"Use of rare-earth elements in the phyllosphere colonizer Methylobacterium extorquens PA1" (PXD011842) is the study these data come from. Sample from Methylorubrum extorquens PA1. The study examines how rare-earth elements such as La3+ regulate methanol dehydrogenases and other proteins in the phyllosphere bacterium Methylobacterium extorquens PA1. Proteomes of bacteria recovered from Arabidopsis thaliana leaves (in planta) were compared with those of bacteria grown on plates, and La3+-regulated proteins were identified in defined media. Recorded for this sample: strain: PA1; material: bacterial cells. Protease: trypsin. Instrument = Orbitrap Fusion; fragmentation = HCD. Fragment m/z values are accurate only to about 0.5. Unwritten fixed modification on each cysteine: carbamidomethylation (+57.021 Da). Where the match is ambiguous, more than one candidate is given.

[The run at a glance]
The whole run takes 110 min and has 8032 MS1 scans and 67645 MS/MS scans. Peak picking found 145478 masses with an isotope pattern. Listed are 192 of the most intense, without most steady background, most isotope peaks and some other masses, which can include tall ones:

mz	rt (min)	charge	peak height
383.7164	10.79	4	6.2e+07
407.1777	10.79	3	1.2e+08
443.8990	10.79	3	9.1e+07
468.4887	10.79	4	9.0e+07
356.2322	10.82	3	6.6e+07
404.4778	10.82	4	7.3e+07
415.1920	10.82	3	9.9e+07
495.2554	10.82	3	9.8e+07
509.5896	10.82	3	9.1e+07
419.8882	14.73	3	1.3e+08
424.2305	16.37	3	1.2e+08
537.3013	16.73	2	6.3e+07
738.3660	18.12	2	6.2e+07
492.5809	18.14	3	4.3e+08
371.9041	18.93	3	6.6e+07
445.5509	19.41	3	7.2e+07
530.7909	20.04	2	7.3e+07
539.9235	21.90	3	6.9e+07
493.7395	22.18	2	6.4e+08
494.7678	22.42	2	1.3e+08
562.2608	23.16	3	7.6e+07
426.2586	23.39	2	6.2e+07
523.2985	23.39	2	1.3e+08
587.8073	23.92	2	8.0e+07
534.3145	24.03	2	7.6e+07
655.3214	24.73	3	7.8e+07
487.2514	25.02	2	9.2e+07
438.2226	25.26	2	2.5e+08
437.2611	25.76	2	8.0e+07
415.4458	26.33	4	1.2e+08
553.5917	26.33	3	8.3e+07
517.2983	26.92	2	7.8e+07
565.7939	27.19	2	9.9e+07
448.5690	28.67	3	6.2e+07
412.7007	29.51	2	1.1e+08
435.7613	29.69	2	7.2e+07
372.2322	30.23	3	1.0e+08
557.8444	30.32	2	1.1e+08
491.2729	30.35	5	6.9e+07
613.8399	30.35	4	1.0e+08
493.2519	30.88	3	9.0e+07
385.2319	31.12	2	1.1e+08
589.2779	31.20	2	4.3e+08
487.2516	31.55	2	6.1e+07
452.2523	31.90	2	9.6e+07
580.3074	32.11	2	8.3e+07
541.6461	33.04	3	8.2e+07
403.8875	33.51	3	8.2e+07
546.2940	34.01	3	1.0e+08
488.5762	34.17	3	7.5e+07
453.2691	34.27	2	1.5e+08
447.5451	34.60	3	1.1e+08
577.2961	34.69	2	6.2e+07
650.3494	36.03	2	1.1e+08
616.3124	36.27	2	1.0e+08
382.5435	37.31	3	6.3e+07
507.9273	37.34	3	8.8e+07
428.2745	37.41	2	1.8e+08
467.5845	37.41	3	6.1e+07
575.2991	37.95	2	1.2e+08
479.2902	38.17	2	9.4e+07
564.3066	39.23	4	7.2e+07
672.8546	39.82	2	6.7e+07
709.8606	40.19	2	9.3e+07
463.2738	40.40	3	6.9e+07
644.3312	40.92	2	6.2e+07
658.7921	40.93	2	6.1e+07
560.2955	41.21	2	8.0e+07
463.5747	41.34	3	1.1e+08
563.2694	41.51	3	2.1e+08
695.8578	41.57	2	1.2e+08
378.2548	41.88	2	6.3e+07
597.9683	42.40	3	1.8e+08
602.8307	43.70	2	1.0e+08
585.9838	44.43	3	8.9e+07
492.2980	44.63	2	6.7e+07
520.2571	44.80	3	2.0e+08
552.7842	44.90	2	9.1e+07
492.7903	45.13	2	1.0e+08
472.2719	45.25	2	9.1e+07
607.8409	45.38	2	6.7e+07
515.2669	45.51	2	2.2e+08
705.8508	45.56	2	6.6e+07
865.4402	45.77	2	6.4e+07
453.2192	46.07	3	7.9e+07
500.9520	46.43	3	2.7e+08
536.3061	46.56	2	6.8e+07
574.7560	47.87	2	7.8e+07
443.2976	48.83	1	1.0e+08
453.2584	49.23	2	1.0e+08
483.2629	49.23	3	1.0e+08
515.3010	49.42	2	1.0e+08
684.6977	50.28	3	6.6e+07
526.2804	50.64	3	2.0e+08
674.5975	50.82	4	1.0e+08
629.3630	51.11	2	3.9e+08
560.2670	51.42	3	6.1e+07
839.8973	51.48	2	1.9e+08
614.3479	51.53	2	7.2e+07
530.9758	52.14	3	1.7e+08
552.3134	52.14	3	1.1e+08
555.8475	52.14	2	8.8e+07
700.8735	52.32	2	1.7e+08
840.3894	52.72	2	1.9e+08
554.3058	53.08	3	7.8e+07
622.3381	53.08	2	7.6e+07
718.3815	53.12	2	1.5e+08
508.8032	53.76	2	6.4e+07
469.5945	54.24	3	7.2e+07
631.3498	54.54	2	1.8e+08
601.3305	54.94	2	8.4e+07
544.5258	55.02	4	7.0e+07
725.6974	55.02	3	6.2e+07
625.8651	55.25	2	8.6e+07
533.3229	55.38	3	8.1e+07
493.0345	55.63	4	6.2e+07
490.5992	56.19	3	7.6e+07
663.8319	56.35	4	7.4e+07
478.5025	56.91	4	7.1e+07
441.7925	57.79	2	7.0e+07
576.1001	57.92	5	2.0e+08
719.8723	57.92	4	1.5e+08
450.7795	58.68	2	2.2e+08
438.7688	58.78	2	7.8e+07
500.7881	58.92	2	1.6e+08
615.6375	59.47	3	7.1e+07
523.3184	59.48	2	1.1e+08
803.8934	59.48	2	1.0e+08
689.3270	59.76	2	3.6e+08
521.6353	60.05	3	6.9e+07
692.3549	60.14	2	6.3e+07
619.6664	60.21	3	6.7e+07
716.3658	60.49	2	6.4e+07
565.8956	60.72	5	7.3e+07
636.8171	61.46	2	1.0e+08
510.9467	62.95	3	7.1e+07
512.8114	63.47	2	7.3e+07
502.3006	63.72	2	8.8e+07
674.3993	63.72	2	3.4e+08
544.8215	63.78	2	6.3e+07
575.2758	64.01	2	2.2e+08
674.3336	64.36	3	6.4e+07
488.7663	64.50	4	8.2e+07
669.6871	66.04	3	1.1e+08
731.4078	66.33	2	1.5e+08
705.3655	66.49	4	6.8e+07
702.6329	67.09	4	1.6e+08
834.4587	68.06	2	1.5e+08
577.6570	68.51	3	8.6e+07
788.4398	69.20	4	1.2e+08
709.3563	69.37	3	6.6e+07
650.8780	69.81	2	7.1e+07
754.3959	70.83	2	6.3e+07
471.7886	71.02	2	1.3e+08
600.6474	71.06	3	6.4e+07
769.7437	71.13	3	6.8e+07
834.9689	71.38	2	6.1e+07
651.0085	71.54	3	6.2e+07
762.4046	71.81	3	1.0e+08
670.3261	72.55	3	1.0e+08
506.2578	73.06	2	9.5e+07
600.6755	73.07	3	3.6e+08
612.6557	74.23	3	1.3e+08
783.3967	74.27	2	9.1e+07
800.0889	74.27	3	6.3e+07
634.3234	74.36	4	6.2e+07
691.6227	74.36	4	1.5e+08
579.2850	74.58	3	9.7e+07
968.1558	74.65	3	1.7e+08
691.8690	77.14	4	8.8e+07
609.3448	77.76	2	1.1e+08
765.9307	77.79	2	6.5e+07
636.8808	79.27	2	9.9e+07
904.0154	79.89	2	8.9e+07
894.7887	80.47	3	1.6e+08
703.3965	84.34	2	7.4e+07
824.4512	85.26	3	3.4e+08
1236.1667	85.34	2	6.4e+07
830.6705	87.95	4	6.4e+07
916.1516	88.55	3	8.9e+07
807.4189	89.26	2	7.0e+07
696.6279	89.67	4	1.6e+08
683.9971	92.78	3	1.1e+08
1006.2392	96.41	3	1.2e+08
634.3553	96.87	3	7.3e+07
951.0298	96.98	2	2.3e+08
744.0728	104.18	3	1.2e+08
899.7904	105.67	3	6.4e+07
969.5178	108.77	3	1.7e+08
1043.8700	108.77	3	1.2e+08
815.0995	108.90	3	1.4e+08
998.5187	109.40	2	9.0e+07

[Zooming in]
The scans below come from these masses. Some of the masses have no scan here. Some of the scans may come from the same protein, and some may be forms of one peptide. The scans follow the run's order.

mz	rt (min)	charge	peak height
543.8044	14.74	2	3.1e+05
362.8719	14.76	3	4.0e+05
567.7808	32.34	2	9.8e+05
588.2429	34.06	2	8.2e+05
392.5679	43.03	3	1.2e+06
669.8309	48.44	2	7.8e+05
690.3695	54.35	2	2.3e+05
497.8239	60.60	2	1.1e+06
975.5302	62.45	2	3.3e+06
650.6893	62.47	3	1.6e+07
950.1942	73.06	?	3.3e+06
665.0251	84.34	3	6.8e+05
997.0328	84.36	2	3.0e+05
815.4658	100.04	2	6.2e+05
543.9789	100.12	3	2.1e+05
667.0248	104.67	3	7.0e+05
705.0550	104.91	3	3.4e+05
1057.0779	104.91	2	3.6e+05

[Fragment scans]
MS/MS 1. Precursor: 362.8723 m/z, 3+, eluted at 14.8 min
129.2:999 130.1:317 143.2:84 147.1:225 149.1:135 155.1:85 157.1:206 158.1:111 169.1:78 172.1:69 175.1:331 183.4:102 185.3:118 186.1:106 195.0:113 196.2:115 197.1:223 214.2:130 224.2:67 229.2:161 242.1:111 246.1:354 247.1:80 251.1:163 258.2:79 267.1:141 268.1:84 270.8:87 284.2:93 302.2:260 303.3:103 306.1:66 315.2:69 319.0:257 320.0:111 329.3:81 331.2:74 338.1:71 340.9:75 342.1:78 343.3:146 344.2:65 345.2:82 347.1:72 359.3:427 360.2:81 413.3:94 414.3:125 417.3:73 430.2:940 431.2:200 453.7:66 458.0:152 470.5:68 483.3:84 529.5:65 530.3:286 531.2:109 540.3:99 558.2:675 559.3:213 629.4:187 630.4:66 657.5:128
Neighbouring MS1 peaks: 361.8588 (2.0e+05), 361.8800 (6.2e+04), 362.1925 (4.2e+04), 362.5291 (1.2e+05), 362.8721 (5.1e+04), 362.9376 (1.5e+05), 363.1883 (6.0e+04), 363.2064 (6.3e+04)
Peptide call: RGEASGVALAR (confidence 99%)
Source protein: Malonyl-CoA decarboxylase (KEC54_27010, A0AAX3WGS2, Methylorubrum extorquens)
Annotated peaks:
129.2  a1
157.1  y1-18
172.1  b3(2+)
175.1  y1
197.1  b2-17
214.2  b2
229.2  y2-17
246.1  y2
251.1  b5(2+)
315.2  a3
329.3  b7(2+)
342.1  y3-17
343.3  b3
359.3  y3
360.2  y3 13C
414.3  b4
430.2  y4
431.2  y4 13C
529.5  y5
558.2  b6
559.3  b6 13C
657.5  b7

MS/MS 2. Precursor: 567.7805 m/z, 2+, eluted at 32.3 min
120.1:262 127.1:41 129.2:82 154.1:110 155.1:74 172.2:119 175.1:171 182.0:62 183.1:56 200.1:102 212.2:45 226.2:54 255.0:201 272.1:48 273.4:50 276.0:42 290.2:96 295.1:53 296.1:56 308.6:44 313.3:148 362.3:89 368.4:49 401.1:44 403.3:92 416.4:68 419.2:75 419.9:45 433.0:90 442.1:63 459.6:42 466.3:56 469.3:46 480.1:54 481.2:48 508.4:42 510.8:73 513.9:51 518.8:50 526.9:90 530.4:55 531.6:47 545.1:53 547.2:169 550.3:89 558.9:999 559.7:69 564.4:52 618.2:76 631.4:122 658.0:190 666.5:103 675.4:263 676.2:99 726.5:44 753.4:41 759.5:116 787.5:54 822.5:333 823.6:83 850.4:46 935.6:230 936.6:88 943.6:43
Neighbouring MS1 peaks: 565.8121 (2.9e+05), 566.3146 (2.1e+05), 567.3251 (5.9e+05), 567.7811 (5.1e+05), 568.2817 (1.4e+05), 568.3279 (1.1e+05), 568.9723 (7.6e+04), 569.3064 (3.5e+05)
Peptide call: QALFQQEDR (confidence 99%)
Source protein: Helix-turn-helix domain-containing protein (KEC54_07795, A0A2N9AVI6, Methylorubrum extorquens)
Annotated peaks:
120.1  F immonium
172.2  a2
175.1  y1
182.0  b2-18
200.1  b2
290.2  y2
296.1  b3-17
313.3  b3
401.1  y3-18
419.2  y3
547.2  y4
558.9  precursor-18(2+)
675.4  y5
676.2  y5 13C
822.5  y6
823.6  y6 13C
935.6  y7
936.6  y7 13C
943.6  b8-17

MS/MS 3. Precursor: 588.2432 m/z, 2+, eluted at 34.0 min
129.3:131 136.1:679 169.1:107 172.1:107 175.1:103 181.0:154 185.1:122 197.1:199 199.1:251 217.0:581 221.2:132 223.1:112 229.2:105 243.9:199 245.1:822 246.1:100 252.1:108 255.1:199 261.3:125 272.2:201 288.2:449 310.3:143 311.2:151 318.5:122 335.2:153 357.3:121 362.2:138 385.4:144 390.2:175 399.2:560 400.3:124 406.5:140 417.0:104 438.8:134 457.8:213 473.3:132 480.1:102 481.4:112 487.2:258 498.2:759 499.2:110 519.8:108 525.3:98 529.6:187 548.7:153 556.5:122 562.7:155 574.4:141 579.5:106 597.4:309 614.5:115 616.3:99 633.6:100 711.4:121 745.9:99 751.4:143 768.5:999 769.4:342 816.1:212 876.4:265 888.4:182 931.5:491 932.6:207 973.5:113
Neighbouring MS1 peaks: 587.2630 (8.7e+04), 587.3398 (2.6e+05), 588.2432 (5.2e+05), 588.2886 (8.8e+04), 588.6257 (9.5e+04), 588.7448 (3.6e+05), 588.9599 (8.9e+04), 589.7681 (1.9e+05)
Peptide call: DEYGNVYCR (confidence 99%)
Source protein: Glycine zipper domain-containing protein (KEC54_04725, A0AAX3WHR9, Methylorubrum extorquens)
Annotated peaks:
136.1  Y immonium
175.1  y1
217.0  a2
245.1  b2
335.2  y2
390.2  b3-18
498.2  y3
499.2  y3 13C
579.5  precursor-18(2+)
597.4  y4
711.4  y5
751.4  y6-17
768.5  y6
769.4  y6 13C
931.5  y7
932.6  y7 13C

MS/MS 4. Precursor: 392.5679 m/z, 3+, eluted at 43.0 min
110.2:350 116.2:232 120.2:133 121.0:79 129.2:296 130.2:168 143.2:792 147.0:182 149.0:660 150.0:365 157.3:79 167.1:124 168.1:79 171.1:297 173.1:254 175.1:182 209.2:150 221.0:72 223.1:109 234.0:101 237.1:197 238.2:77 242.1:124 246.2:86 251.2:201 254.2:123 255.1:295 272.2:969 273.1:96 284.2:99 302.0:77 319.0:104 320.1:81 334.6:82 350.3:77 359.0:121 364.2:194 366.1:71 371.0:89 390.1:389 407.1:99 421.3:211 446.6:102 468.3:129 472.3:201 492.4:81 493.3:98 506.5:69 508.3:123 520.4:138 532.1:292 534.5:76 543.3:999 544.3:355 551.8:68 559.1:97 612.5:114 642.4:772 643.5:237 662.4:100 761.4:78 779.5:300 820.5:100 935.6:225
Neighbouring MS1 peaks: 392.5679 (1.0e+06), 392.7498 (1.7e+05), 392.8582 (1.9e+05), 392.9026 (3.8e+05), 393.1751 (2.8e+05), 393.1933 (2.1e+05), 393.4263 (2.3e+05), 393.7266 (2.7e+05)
Peptide call: LGLLHVAAEPR (confidence 99%)
Source protein: Malonyl-CoA decarboxylase (KEC54_27010, A0AAX3WGS2, Methylorubrum extorquens)
Annotated peaks:
110.2  H immonium
143.2  a2
157.3  y1-18
171.1  b2
175.1  y1
254.2  y2-18
272.2  y2
284.2  b3
390.1  y7(2+)
472.3  y4
492.4  b10-18(2+)
532.1  y10(2+)
534.5  b5
543.3  y5
544.3  y5 13C
642.4  y6
643.5  y6 13C
761.4  y7-18
779.5  y7

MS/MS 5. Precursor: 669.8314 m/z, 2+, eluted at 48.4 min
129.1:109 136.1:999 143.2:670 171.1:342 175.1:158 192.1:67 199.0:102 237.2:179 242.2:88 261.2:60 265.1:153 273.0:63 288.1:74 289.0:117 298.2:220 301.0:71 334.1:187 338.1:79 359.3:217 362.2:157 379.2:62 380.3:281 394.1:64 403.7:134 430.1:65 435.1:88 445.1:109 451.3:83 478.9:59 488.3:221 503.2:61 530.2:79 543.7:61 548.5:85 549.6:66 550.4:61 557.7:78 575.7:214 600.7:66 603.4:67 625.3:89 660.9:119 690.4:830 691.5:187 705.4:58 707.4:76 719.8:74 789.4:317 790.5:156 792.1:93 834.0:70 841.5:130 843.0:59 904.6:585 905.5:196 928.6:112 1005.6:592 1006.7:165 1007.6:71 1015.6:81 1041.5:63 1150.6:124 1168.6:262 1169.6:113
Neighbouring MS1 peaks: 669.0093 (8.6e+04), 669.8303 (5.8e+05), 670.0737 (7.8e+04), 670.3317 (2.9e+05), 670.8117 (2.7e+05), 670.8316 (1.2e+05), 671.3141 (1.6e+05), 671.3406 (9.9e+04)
Peptide call: AVYTDVSDEALR (confidence 99%)
Source protein: Homoserine kinase (thrB, B7KPS0, Methylorubrum extorquens)
Annotated peaks:
136.1  Y immonium
143.2  a2
171.1  b2
175.1  y1
334.1  b3
359.3  y3
488.3  y4
550.4  b5
603.4  y5
625.3  y11-18(2+)
660.9  precursor-18(2+)
690.4  y6
691.5  y6 13C
789.4  y7
790.5  y7 13C
904.6  y8
905.5  y8 13C
1005.6  y9
1006.7  y9 13C
1150.6  y10-18
1168.6  y10
1169.6  y10 13C

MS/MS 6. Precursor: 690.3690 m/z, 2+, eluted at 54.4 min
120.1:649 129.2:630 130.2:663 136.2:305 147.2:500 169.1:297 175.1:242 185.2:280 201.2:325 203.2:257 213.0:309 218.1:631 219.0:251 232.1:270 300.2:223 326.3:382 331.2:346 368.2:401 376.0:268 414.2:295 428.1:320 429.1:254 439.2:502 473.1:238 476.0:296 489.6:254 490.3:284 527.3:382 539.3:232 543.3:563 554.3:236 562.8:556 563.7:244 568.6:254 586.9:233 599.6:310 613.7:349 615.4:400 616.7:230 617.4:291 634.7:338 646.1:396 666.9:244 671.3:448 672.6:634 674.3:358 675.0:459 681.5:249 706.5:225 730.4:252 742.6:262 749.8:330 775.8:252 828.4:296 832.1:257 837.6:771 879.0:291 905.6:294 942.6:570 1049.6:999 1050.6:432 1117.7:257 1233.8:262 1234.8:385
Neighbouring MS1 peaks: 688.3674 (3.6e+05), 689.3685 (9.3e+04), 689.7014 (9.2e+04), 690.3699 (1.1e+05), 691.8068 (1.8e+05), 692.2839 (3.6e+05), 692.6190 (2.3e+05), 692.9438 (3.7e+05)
Peptide call: ARFDAIYPDLAK (confidence 99%)
Source protein: Putative acyl-CoA thioesterase (TesA-like) (TK0001_1483, A0A2N9AL51, Methylorubrum extorquens)
Annotated peaks:
120.1  F immonium
129.2  y1-18
136.2  Y immonium
147.2  y1
218.1  y2
331.2  y3
473.1  b4-17
490.3  b4
543.3  y5
617.4  b11(2+)
674.3  b6
681.5  precursor-18(2+)
1049.6  b9
1050.6  b9 13C
1233.8  b11

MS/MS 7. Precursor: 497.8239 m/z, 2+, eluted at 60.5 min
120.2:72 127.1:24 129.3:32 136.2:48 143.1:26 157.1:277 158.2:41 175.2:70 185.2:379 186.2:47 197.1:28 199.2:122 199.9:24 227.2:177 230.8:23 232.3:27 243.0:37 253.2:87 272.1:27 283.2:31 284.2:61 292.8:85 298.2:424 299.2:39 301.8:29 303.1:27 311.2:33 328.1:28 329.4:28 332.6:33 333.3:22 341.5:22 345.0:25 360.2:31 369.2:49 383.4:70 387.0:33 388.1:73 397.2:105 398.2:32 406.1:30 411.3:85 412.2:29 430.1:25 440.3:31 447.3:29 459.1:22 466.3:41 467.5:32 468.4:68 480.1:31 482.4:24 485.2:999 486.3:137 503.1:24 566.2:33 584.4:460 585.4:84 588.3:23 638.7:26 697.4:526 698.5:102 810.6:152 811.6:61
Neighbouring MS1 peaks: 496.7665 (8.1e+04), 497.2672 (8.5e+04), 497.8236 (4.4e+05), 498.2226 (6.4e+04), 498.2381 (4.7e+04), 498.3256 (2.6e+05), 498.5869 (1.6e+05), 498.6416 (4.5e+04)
Peptide call: ALLIVPGGVR (confidence 99%)
Source protein: Helix-turn-helix domain-containing protein (KEC54_07795, A0A2N9AVI6, Methylorubrum extorquens)
Annotated peaks:
157.1  y1-18 or a2
175.2  y1
185.2  b2
292.8  y6(2+)
298.2  b3
383.4  a4
411.3  b4
412.2  b4 13C
482.4  a5
485.2  y5
486.3  y5 13C
584.4  y6
585.4  y6 13C
697.4  y7
698.5  y7 13C
810.6  y8
811.6  y8 13C

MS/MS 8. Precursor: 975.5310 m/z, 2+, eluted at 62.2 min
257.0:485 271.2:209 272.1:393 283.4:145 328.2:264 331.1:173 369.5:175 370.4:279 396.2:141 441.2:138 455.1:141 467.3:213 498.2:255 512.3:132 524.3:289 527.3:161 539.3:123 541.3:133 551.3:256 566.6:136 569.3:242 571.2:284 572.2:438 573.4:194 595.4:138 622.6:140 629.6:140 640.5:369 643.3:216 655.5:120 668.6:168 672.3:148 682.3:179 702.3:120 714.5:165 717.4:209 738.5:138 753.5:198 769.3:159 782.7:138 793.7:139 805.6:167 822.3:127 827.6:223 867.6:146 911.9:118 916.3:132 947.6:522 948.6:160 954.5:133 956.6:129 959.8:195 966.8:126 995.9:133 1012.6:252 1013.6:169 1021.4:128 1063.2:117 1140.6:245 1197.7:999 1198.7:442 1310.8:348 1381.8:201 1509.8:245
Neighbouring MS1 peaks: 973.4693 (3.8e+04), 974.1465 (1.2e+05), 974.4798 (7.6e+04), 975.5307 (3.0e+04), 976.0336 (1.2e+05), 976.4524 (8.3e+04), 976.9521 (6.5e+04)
Peptide call: AGGALAGAAIGGAGGAIAGAATAPR (confidence 99%)
Source protein: Glycine zipper domain-containing protein (KEC54_04725, A0AAX3WHR9, Methylorubrum extorquens)
Annotated peaks:
257.0  b4
272.1  y2
370.4  b5
441.2  b6
498.2  b7
541.3  a8
551.3  b8-18
569.3  b8
571.2  y14(2+)
640.5  b9
643.3  y7
714.5  y8
753.5  b10
827.6  y9
867.6  b12
966.8  precursor-18(2+)
1012.6  y12
1013.6  y12 13C
1140.6  y14
1197.7  y15
1198.7  y15 13C
1310.8  y16
1381.8  y17
1509.8  y19

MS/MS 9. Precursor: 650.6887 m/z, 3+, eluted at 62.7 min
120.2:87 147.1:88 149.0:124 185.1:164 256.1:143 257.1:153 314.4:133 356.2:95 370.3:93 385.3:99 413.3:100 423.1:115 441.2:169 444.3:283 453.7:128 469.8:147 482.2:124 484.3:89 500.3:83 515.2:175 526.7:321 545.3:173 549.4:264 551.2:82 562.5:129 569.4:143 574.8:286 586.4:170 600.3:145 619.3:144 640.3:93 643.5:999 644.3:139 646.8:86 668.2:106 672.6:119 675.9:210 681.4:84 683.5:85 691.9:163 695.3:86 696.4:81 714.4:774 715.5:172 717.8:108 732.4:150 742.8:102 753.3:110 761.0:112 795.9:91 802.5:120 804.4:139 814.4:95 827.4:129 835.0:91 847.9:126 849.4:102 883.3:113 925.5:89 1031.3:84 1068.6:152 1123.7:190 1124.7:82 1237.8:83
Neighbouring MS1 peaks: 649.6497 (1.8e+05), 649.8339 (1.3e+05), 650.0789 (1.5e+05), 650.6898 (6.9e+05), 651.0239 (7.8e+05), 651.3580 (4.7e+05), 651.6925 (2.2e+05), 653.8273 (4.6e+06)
Same neutral mass as scan 8, at another charge and at about the same time. Recurring here: that scan's b5, b6, b8, b9, b10, y7, y8 and y9.
Peptide call: AGGALAGAAIGGAGGAIAGAATAPR (confidence 99%)
Source protein: Glycine zipper domain-containing protein (KEC54_04725, A0AAX3WHR9, Methylorubrum extorquens)
Annotated peaks:
257.1  b4
370.3  b5
441.2  b6
444.3  y4
469.8  b13(2+)
515.2  y5
526.7  b15(2+)
551.2  b8-18
569.4  b8
586.4  y6
619.3  b17(2+)
640.3  b9
643.5  y7
714.4  y8
715.5  y8 13C
753.3  b10
804.4  b22(2+)
827.4  y9
847.9  y21(2+)
883.3  y22(2+)
1123.7  b16
1124.7  b16 13C

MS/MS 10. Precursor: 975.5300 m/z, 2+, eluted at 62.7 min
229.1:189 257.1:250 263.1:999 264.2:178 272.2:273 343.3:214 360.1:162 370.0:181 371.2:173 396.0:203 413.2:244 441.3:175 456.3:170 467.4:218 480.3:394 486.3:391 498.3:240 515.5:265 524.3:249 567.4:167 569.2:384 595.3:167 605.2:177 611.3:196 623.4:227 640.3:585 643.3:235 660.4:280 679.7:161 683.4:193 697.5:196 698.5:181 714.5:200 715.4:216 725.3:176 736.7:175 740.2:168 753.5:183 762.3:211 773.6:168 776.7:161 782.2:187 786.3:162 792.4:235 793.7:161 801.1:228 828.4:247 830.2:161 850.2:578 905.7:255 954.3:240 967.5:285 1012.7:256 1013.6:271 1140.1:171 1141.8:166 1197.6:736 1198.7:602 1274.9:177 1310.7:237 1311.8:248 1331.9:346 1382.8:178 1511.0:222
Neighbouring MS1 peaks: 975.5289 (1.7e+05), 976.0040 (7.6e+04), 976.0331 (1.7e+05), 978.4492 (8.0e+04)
Same neutral mass as scan 9, in a different charge state and at about the same time. Shared peaks include that scan's b4, b6, b8, b9, b10, y7 and y8.
Peptide call: AGGALAGAAIGGAGGAIAGAATAPR (confidence 99%)
Source protein: Glycine zipper domain-containing protein (KEC54_04725, A0AAX3WHR9, Methylorubrum extorquens)
Annotated peaks:
229.1  a4
257.1  b4
272.2  y2
343.3  y3
413.2  a6
441.3  b6
480.3  b7-18
498.3  b7
569.2  b8
640.3  b9
643.3  y7
714.5  y8
753.5  b10
792.4  b11-18
1197.6  y15
1198.7  y15 13C
1310.7  y16

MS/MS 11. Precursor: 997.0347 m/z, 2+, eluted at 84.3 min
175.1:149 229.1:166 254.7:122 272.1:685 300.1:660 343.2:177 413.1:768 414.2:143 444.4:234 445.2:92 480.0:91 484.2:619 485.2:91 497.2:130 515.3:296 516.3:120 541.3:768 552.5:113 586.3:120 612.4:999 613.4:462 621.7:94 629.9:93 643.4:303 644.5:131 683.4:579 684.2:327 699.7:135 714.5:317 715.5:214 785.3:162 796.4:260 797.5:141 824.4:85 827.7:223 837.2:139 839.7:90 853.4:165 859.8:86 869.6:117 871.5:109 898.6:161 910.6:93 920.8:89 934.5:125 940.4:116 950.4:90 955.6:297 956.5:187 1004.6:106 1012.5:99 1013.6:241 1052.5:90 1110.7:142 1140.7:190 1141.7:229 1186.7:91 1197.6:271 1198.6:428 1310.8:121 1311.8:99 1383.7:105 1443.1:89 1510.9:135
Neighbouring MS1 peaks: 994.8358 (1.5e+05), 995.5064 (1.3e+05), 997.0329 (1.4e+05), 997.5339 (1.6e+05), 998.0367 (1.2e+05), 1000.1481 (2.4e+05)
Against scan 8, the neutral mass is about 43.01 Da heavier. The peaks in common include that scan's y2, y7, y8, y12, y14, y15 and y16. Shifted by that mass: scan 8's b4 to 300.1, b5 to 413.1, b6 to 484.2, b7 to 541.3, b8 to 612.4.
Peptide call: [+43.0058]-AGGALAGAAIGGAGGAIAGAATAPR (confidence 90%)
Source protein: Glycine zipper domain-containing protein (KEC54_04725, A0AAX3WHR9, Methylorubrum extorquens)
Annotated peaks:
175.1  y1
229.1  b3
272.1  y2
300.1  b4
343.2  y3
413.1  b5
414.2  b5 13C
444.4  y4
445.2  y4 13C
484.2  b6
485.2  b6 13C
515.3  y5
516.3  y5 13C
541.3  b7
586.3  y6
612.4  b8
613.4  b8 13C
643.4  y7
644.5  y7 13C
683.4  b9
684.2  b9 13C
714.5  y8
796.4  b10
797.5  b10 13C
853.4  b11
898.6  y10
910.6  b12
955.6  y11
956.5  y11 13C
1012.5  y12
1140.7  y14
1197.6  y15
1310.8  y16
1311.8  y16 13C

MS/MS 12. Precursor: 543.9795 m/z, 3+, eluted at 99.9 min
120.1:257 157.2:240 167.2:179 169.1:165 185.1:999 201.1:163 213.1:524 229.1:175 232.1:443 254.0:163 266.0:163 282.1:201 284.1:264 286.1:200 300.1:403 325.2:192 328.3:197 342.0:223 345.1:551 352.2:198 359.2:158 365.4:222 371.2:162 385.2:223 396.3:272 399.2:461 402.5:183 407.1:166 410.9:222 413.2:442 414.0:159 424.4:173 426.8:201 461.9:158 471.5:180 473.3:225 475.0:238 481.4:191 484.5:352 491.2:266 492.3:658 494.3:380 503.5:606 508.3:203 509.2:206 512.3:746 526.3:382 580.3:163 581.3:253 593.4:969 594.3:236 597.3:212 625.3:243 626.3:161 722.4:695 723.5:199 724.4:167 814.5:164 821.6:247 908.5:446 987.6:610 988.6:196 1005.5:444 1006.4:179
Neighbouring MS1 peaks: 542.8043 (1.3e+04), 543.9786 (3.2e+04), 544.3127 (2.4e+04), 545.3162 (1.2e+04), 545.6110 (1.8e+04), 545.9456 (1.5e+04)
Peptide call: IVEGILPSVETFLGR (confidence 99%)
Source protein: Putative acyl-CoA thioesterase (TesA-like) (TK0001_1483, A0A2N9AL51, Methylorubrum extorquens)
Annotated peaks:
120.1  F immonium
185.1  a2
213.1  b2
232.1  y2
345.1  y3
371.2  a4
396.3  b8-18(2+)
399.2  b4
492.3  y4
494.3  b5-18 or y9-18(2+)
503.5  y9(2+)
512.3  b5
593.4  y5
594.3  y5 13C
625.3  b6
722.4  y6 or b7
908.5  y8 or b9
1005.5  y9
1006.4  y9 13C

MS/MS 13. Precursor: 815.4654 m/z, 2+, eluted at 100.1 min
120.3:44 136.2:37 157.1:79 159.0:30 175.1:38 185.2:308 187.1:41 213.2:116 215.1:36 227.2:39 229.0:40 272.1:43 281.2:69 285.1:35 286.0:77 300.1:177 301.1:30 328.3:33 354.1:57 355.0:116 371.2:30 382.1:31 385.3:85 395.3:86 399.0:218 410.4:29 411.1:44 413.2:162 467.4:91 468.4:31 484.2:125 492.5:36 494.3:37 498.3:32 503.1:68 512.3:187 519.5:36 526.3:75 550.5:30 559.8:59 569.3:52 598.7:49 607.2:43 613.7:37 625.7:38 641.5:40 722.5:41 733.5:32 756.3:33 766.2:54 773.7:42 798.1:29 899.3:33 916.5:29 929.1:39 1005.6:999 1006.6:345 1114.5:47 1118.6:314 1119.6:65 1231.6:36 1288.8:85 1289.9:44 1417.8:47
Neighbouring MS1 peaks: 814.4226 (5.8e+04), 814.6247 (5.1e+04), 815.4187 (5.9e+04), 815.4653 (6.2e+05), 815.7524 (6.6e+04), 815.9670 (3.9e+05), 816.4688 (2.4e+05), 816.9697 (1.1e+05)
The same neutral mass as scan 12, at another charge and at about the same time. The peaks in common include scan 12's b2, b5 and y9.
Peptide call: IVEGILPSVETFLGR (confidence 99%)
Source protein: Putative acyl-CoA thioesterase (TesA-like) (TK0001_1483, A0A2N9AL51, Methylorubrum extorquens)
Annotated peaks:
157.1  y1-18
175.1  y1
185.2  a2
213.2  b2
215.1  y2-17
328.3  y3-17
371.2  a4
484.2  a5
494.3  b5-18
512.3  b5
1005.6  y9
1006.6  y9 13C
1118.6  y10
1119.6  y10 13C
1288.8  y12
1289.9  y12 13C
1417.8  y13

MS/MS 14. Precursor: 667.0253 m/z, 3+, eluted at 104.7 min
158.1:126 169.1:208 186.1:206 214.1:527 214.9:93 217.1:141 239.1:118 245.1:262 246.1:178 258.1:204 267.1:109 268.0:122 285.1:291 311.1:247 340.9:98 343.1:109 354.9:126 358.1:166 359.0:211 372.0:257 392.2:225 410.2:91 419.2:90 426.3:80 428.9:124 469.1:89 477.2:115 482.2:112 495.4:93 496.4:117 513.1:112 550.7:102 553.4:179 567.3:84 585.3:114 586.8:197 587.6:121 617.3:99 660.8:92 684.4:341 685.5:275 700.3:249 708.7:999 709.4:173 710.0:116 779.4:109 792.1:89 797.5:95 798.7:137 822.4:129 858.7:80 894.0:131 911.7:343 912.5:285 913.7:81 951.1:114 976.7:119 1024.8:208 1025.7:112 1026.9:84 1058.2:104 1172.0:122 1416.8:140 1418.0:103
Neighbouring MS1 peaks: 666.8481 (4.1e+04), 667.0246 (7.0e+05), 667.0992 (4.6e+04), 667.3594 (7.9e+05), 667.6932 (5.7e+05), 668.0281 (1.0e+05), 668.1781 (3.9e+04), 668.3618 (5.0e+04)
Peptide call: VNAADLPFFINLMGHLAR (confidence 99%)
Source protein: Homoserine kinase (thrB, B7KPS0, Methylorubrum extorquens)
Annotated peaks:
158.1  y1-17
186.1  a2
214.1  b2
267.1  b3-18
268.0  b3-17
285.1  b3
496.4  y4
513.1  y9(2+)
553.4  y5
567.3  b6-17
586.8  y10(2+)
684.4  y6
708.7  y12(2+)
779.4  y7-18
797.5  y7
822.4  y14(2+)
911.7  y8
1024.8  y9
1025.7  y9 13C

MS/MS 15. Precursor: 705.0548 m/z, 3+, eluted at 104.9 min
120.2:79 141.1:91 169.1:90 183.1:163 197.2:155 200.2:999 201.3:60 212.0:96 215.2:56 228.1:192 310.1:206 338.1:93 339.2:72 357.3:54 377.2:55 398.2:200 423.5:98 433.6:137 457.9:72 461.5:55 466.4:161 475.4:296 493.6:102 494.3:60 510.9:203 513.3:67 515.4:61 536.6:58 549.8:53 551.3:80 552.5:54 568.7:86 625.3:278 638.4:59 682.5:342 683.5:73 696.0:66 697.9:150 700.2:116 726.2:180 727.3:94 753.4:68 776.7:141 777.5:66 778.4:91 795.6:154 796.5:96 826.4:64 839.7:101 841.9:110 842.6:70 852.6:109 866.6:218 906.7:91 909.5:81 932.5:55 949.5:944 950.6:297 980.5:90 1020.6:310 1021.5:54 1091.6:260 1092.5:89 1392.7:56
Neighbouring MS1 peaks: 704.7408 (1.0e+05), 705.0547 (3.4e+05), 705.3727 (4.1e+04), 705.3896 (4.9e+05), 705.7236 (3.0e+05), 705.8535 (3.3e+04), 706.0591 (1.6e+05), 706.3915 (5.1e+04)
Peptide call: NIPVLLAGMLAAPNLGTEYR (confidence 99%)
Source protein: Putative acyl-CoA thioesterase (TesA-like) (TK0001_1483, A0A2N9AL51, Methylorubrum extorquens)
Annotated peaks:
200.2  a2
228.1  b2
338.1  y2
475.4  y8(2+)
510.9  y9(2+)
551.3  y4-17
625.3  y5
778.4  b8
852.6  y7
909.5  b9
932.5  y8-17
949.5  y8
950.6  y8 13C
1020.6  y9
1021.5  y9 13C
1091.6  y10
1092.5  y10 13C
1392.7  y13

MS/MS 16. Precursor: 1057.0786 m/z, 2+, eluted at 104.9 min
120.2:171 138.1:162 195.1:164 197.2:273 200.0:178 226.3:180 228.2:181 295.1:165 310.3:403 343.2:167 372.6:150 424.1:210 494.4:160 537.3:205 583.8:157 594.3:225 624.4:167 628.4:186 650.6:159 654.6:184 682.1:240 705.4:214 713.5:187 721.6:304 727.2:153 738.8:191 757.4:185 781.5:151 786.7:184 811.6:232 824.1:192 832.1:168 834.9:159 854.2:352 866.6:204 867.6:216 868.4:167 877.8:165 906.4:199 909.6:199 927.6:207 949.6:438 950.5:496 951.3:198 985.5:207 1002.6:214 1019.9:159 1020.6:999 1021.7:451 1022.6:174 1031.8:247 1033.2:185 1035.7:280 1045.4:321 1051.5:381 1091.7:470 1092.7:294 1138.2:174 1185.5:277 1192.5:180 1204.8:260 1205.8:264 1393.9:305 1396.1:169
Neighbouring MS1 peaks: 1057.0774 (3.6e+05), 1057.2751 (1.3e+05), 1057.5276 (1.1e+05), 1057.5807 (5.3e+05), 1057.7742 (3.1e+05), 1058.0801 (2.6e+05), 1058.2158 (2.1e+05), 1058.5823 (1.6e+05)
The same neutral mass as scan 15, at another charge and at about the same time. Shared peaks include scan 15's b2, b9, y8, y9 and y10.
Peptide call: NIPVLLAGMLAAPNLGTEYR (confidence 99%)
Source protein: Putative acyl-CoA thioesterase (TesA-like) (TK0001_1483, A0A2N9AL51, Methylorubrum extorquens)
Annotated peaks:
228.2  b2
650.6  b6
721.6  b7
909.6  b9
949.6  y8
1002.6  y9-18
1020.6  y9
1021.7  y9 13C
1091.7  y10
1092.7  y10 13C
1204.8  y11

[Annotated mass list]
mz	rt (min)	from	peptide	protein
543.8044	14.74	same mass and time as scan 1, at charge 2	RGEASGVALAR	Malonyl-CoA decarboxylase (A0AAX3WGS2)
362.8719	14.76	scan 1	RGEASGVALAR	Malonyl-CoA decarboxylase (A0AAX3WGS2)
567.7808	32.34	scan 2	QALFQQEDR	Helix-turn-helix domain-containing protein (A0A2N9AVI6)
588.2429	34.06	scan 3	DEYGNVYCR	Glycine zipper domain-containing protein (A0AAX3WHR9)
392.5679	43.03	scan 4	LGLLHVAAEPR	Malonyl-CoA decarboxylase (A0AAX3WGS2)
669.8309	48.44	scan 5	AVYTDVSDEALR	thrB
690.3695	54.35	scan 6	ARFDAIYPDLAK	Putative acyl-CoA thioesterase (TesA-like) (A0A2N9AL51)
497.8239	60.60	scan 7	ALLIVPGGVR	Helix-turn-helix domain-containing protein (A0A2N9AVI6)
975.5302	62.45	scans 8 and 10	AGGALAGAAIGGAGGAIAGAATAPR	Glycine zipper domain-containing protein (A0AAX3WHR9)
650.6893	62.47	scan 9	AGGALAGAAIGGAGGAIAGAATAPR	Glycine zipper domain-containing protein (A0AAX3WHR9)
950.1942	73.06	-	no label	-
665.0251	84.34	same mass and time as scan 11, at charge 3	[+43.0058]-AGGALAGAAIGGAGGAIAGAATAPR	Glycine zipper domain-containing protein (A0AAX3WHR9)
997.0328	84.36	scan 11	[+43.0058]-AGGALAGAAIGGAGGAIAGAATAPR	Glycine zipper domain-containing protein (A0AAX3WHR9)
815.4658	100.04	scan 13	IVEGILPSVETFLGR	Putative acyl-CoA thioesterase (TesA-like) (A0A2N9AL51)
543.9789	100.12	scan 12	IVEGILPSVETFLGR	Putative acyl-CoA thioesterase (TesA-like) (A0A2N9AL51)
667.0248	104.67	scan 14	VNAADLPFFINLMGHLAR	thrB
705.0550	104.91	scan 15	NIPVLLAGMLAAPNLGTEYR	Putative acyl-CoA thioesterase (TesA-like) (A0A2N9AL51)
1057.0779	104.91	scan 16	NIPVLLAGMLAAPNLGTEYR	Putative acyl-CoA thioesterase (TesA-like) (A0A2N9AL51)

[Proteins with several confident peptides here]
- Scans 1 and 4: 2 peptides of Malonyl-CoA decarboxylase (KEC54_27010, A0AAX3WGS2, Methylorubrum extorquens). These scans cover residues 49-59 and 107-117 of its 469 residues.
- Scans 2 and 7: 2 peptides of Helix-turn-helix domain-containing protein (KEC54_07795, A0A2N9AVI6, Methylorubrum extorquens). These scans cover residues 63-71 and 228-237 of its 250 residues.
- Scans 3, 8, 9, 10 and 11: 2 peptides of Glycine zipper domain-containing protein (KEC54_04725, A0AAX3WHR9, Methylorubrum extorquens). These scans cover residues 49-73 and 81-89 of its 89 residues.
- Scans 5 and 14: 2 peptides of Homoserine kinase (thrB, B7KPS0, Methylorubrum extorquens). These scans cover residues 10-21 and 65-82 of its 329 residues.
- Scans 6, 12, 13, 15 and 16: 3 peptides of Putative acyl-CoA thioesterase (TesA-like) (TK0001_1483, A0A2N9AL51, Methylorubrum extorquens). These scans cover residues 126-157 and 193-207 of its 216 residues.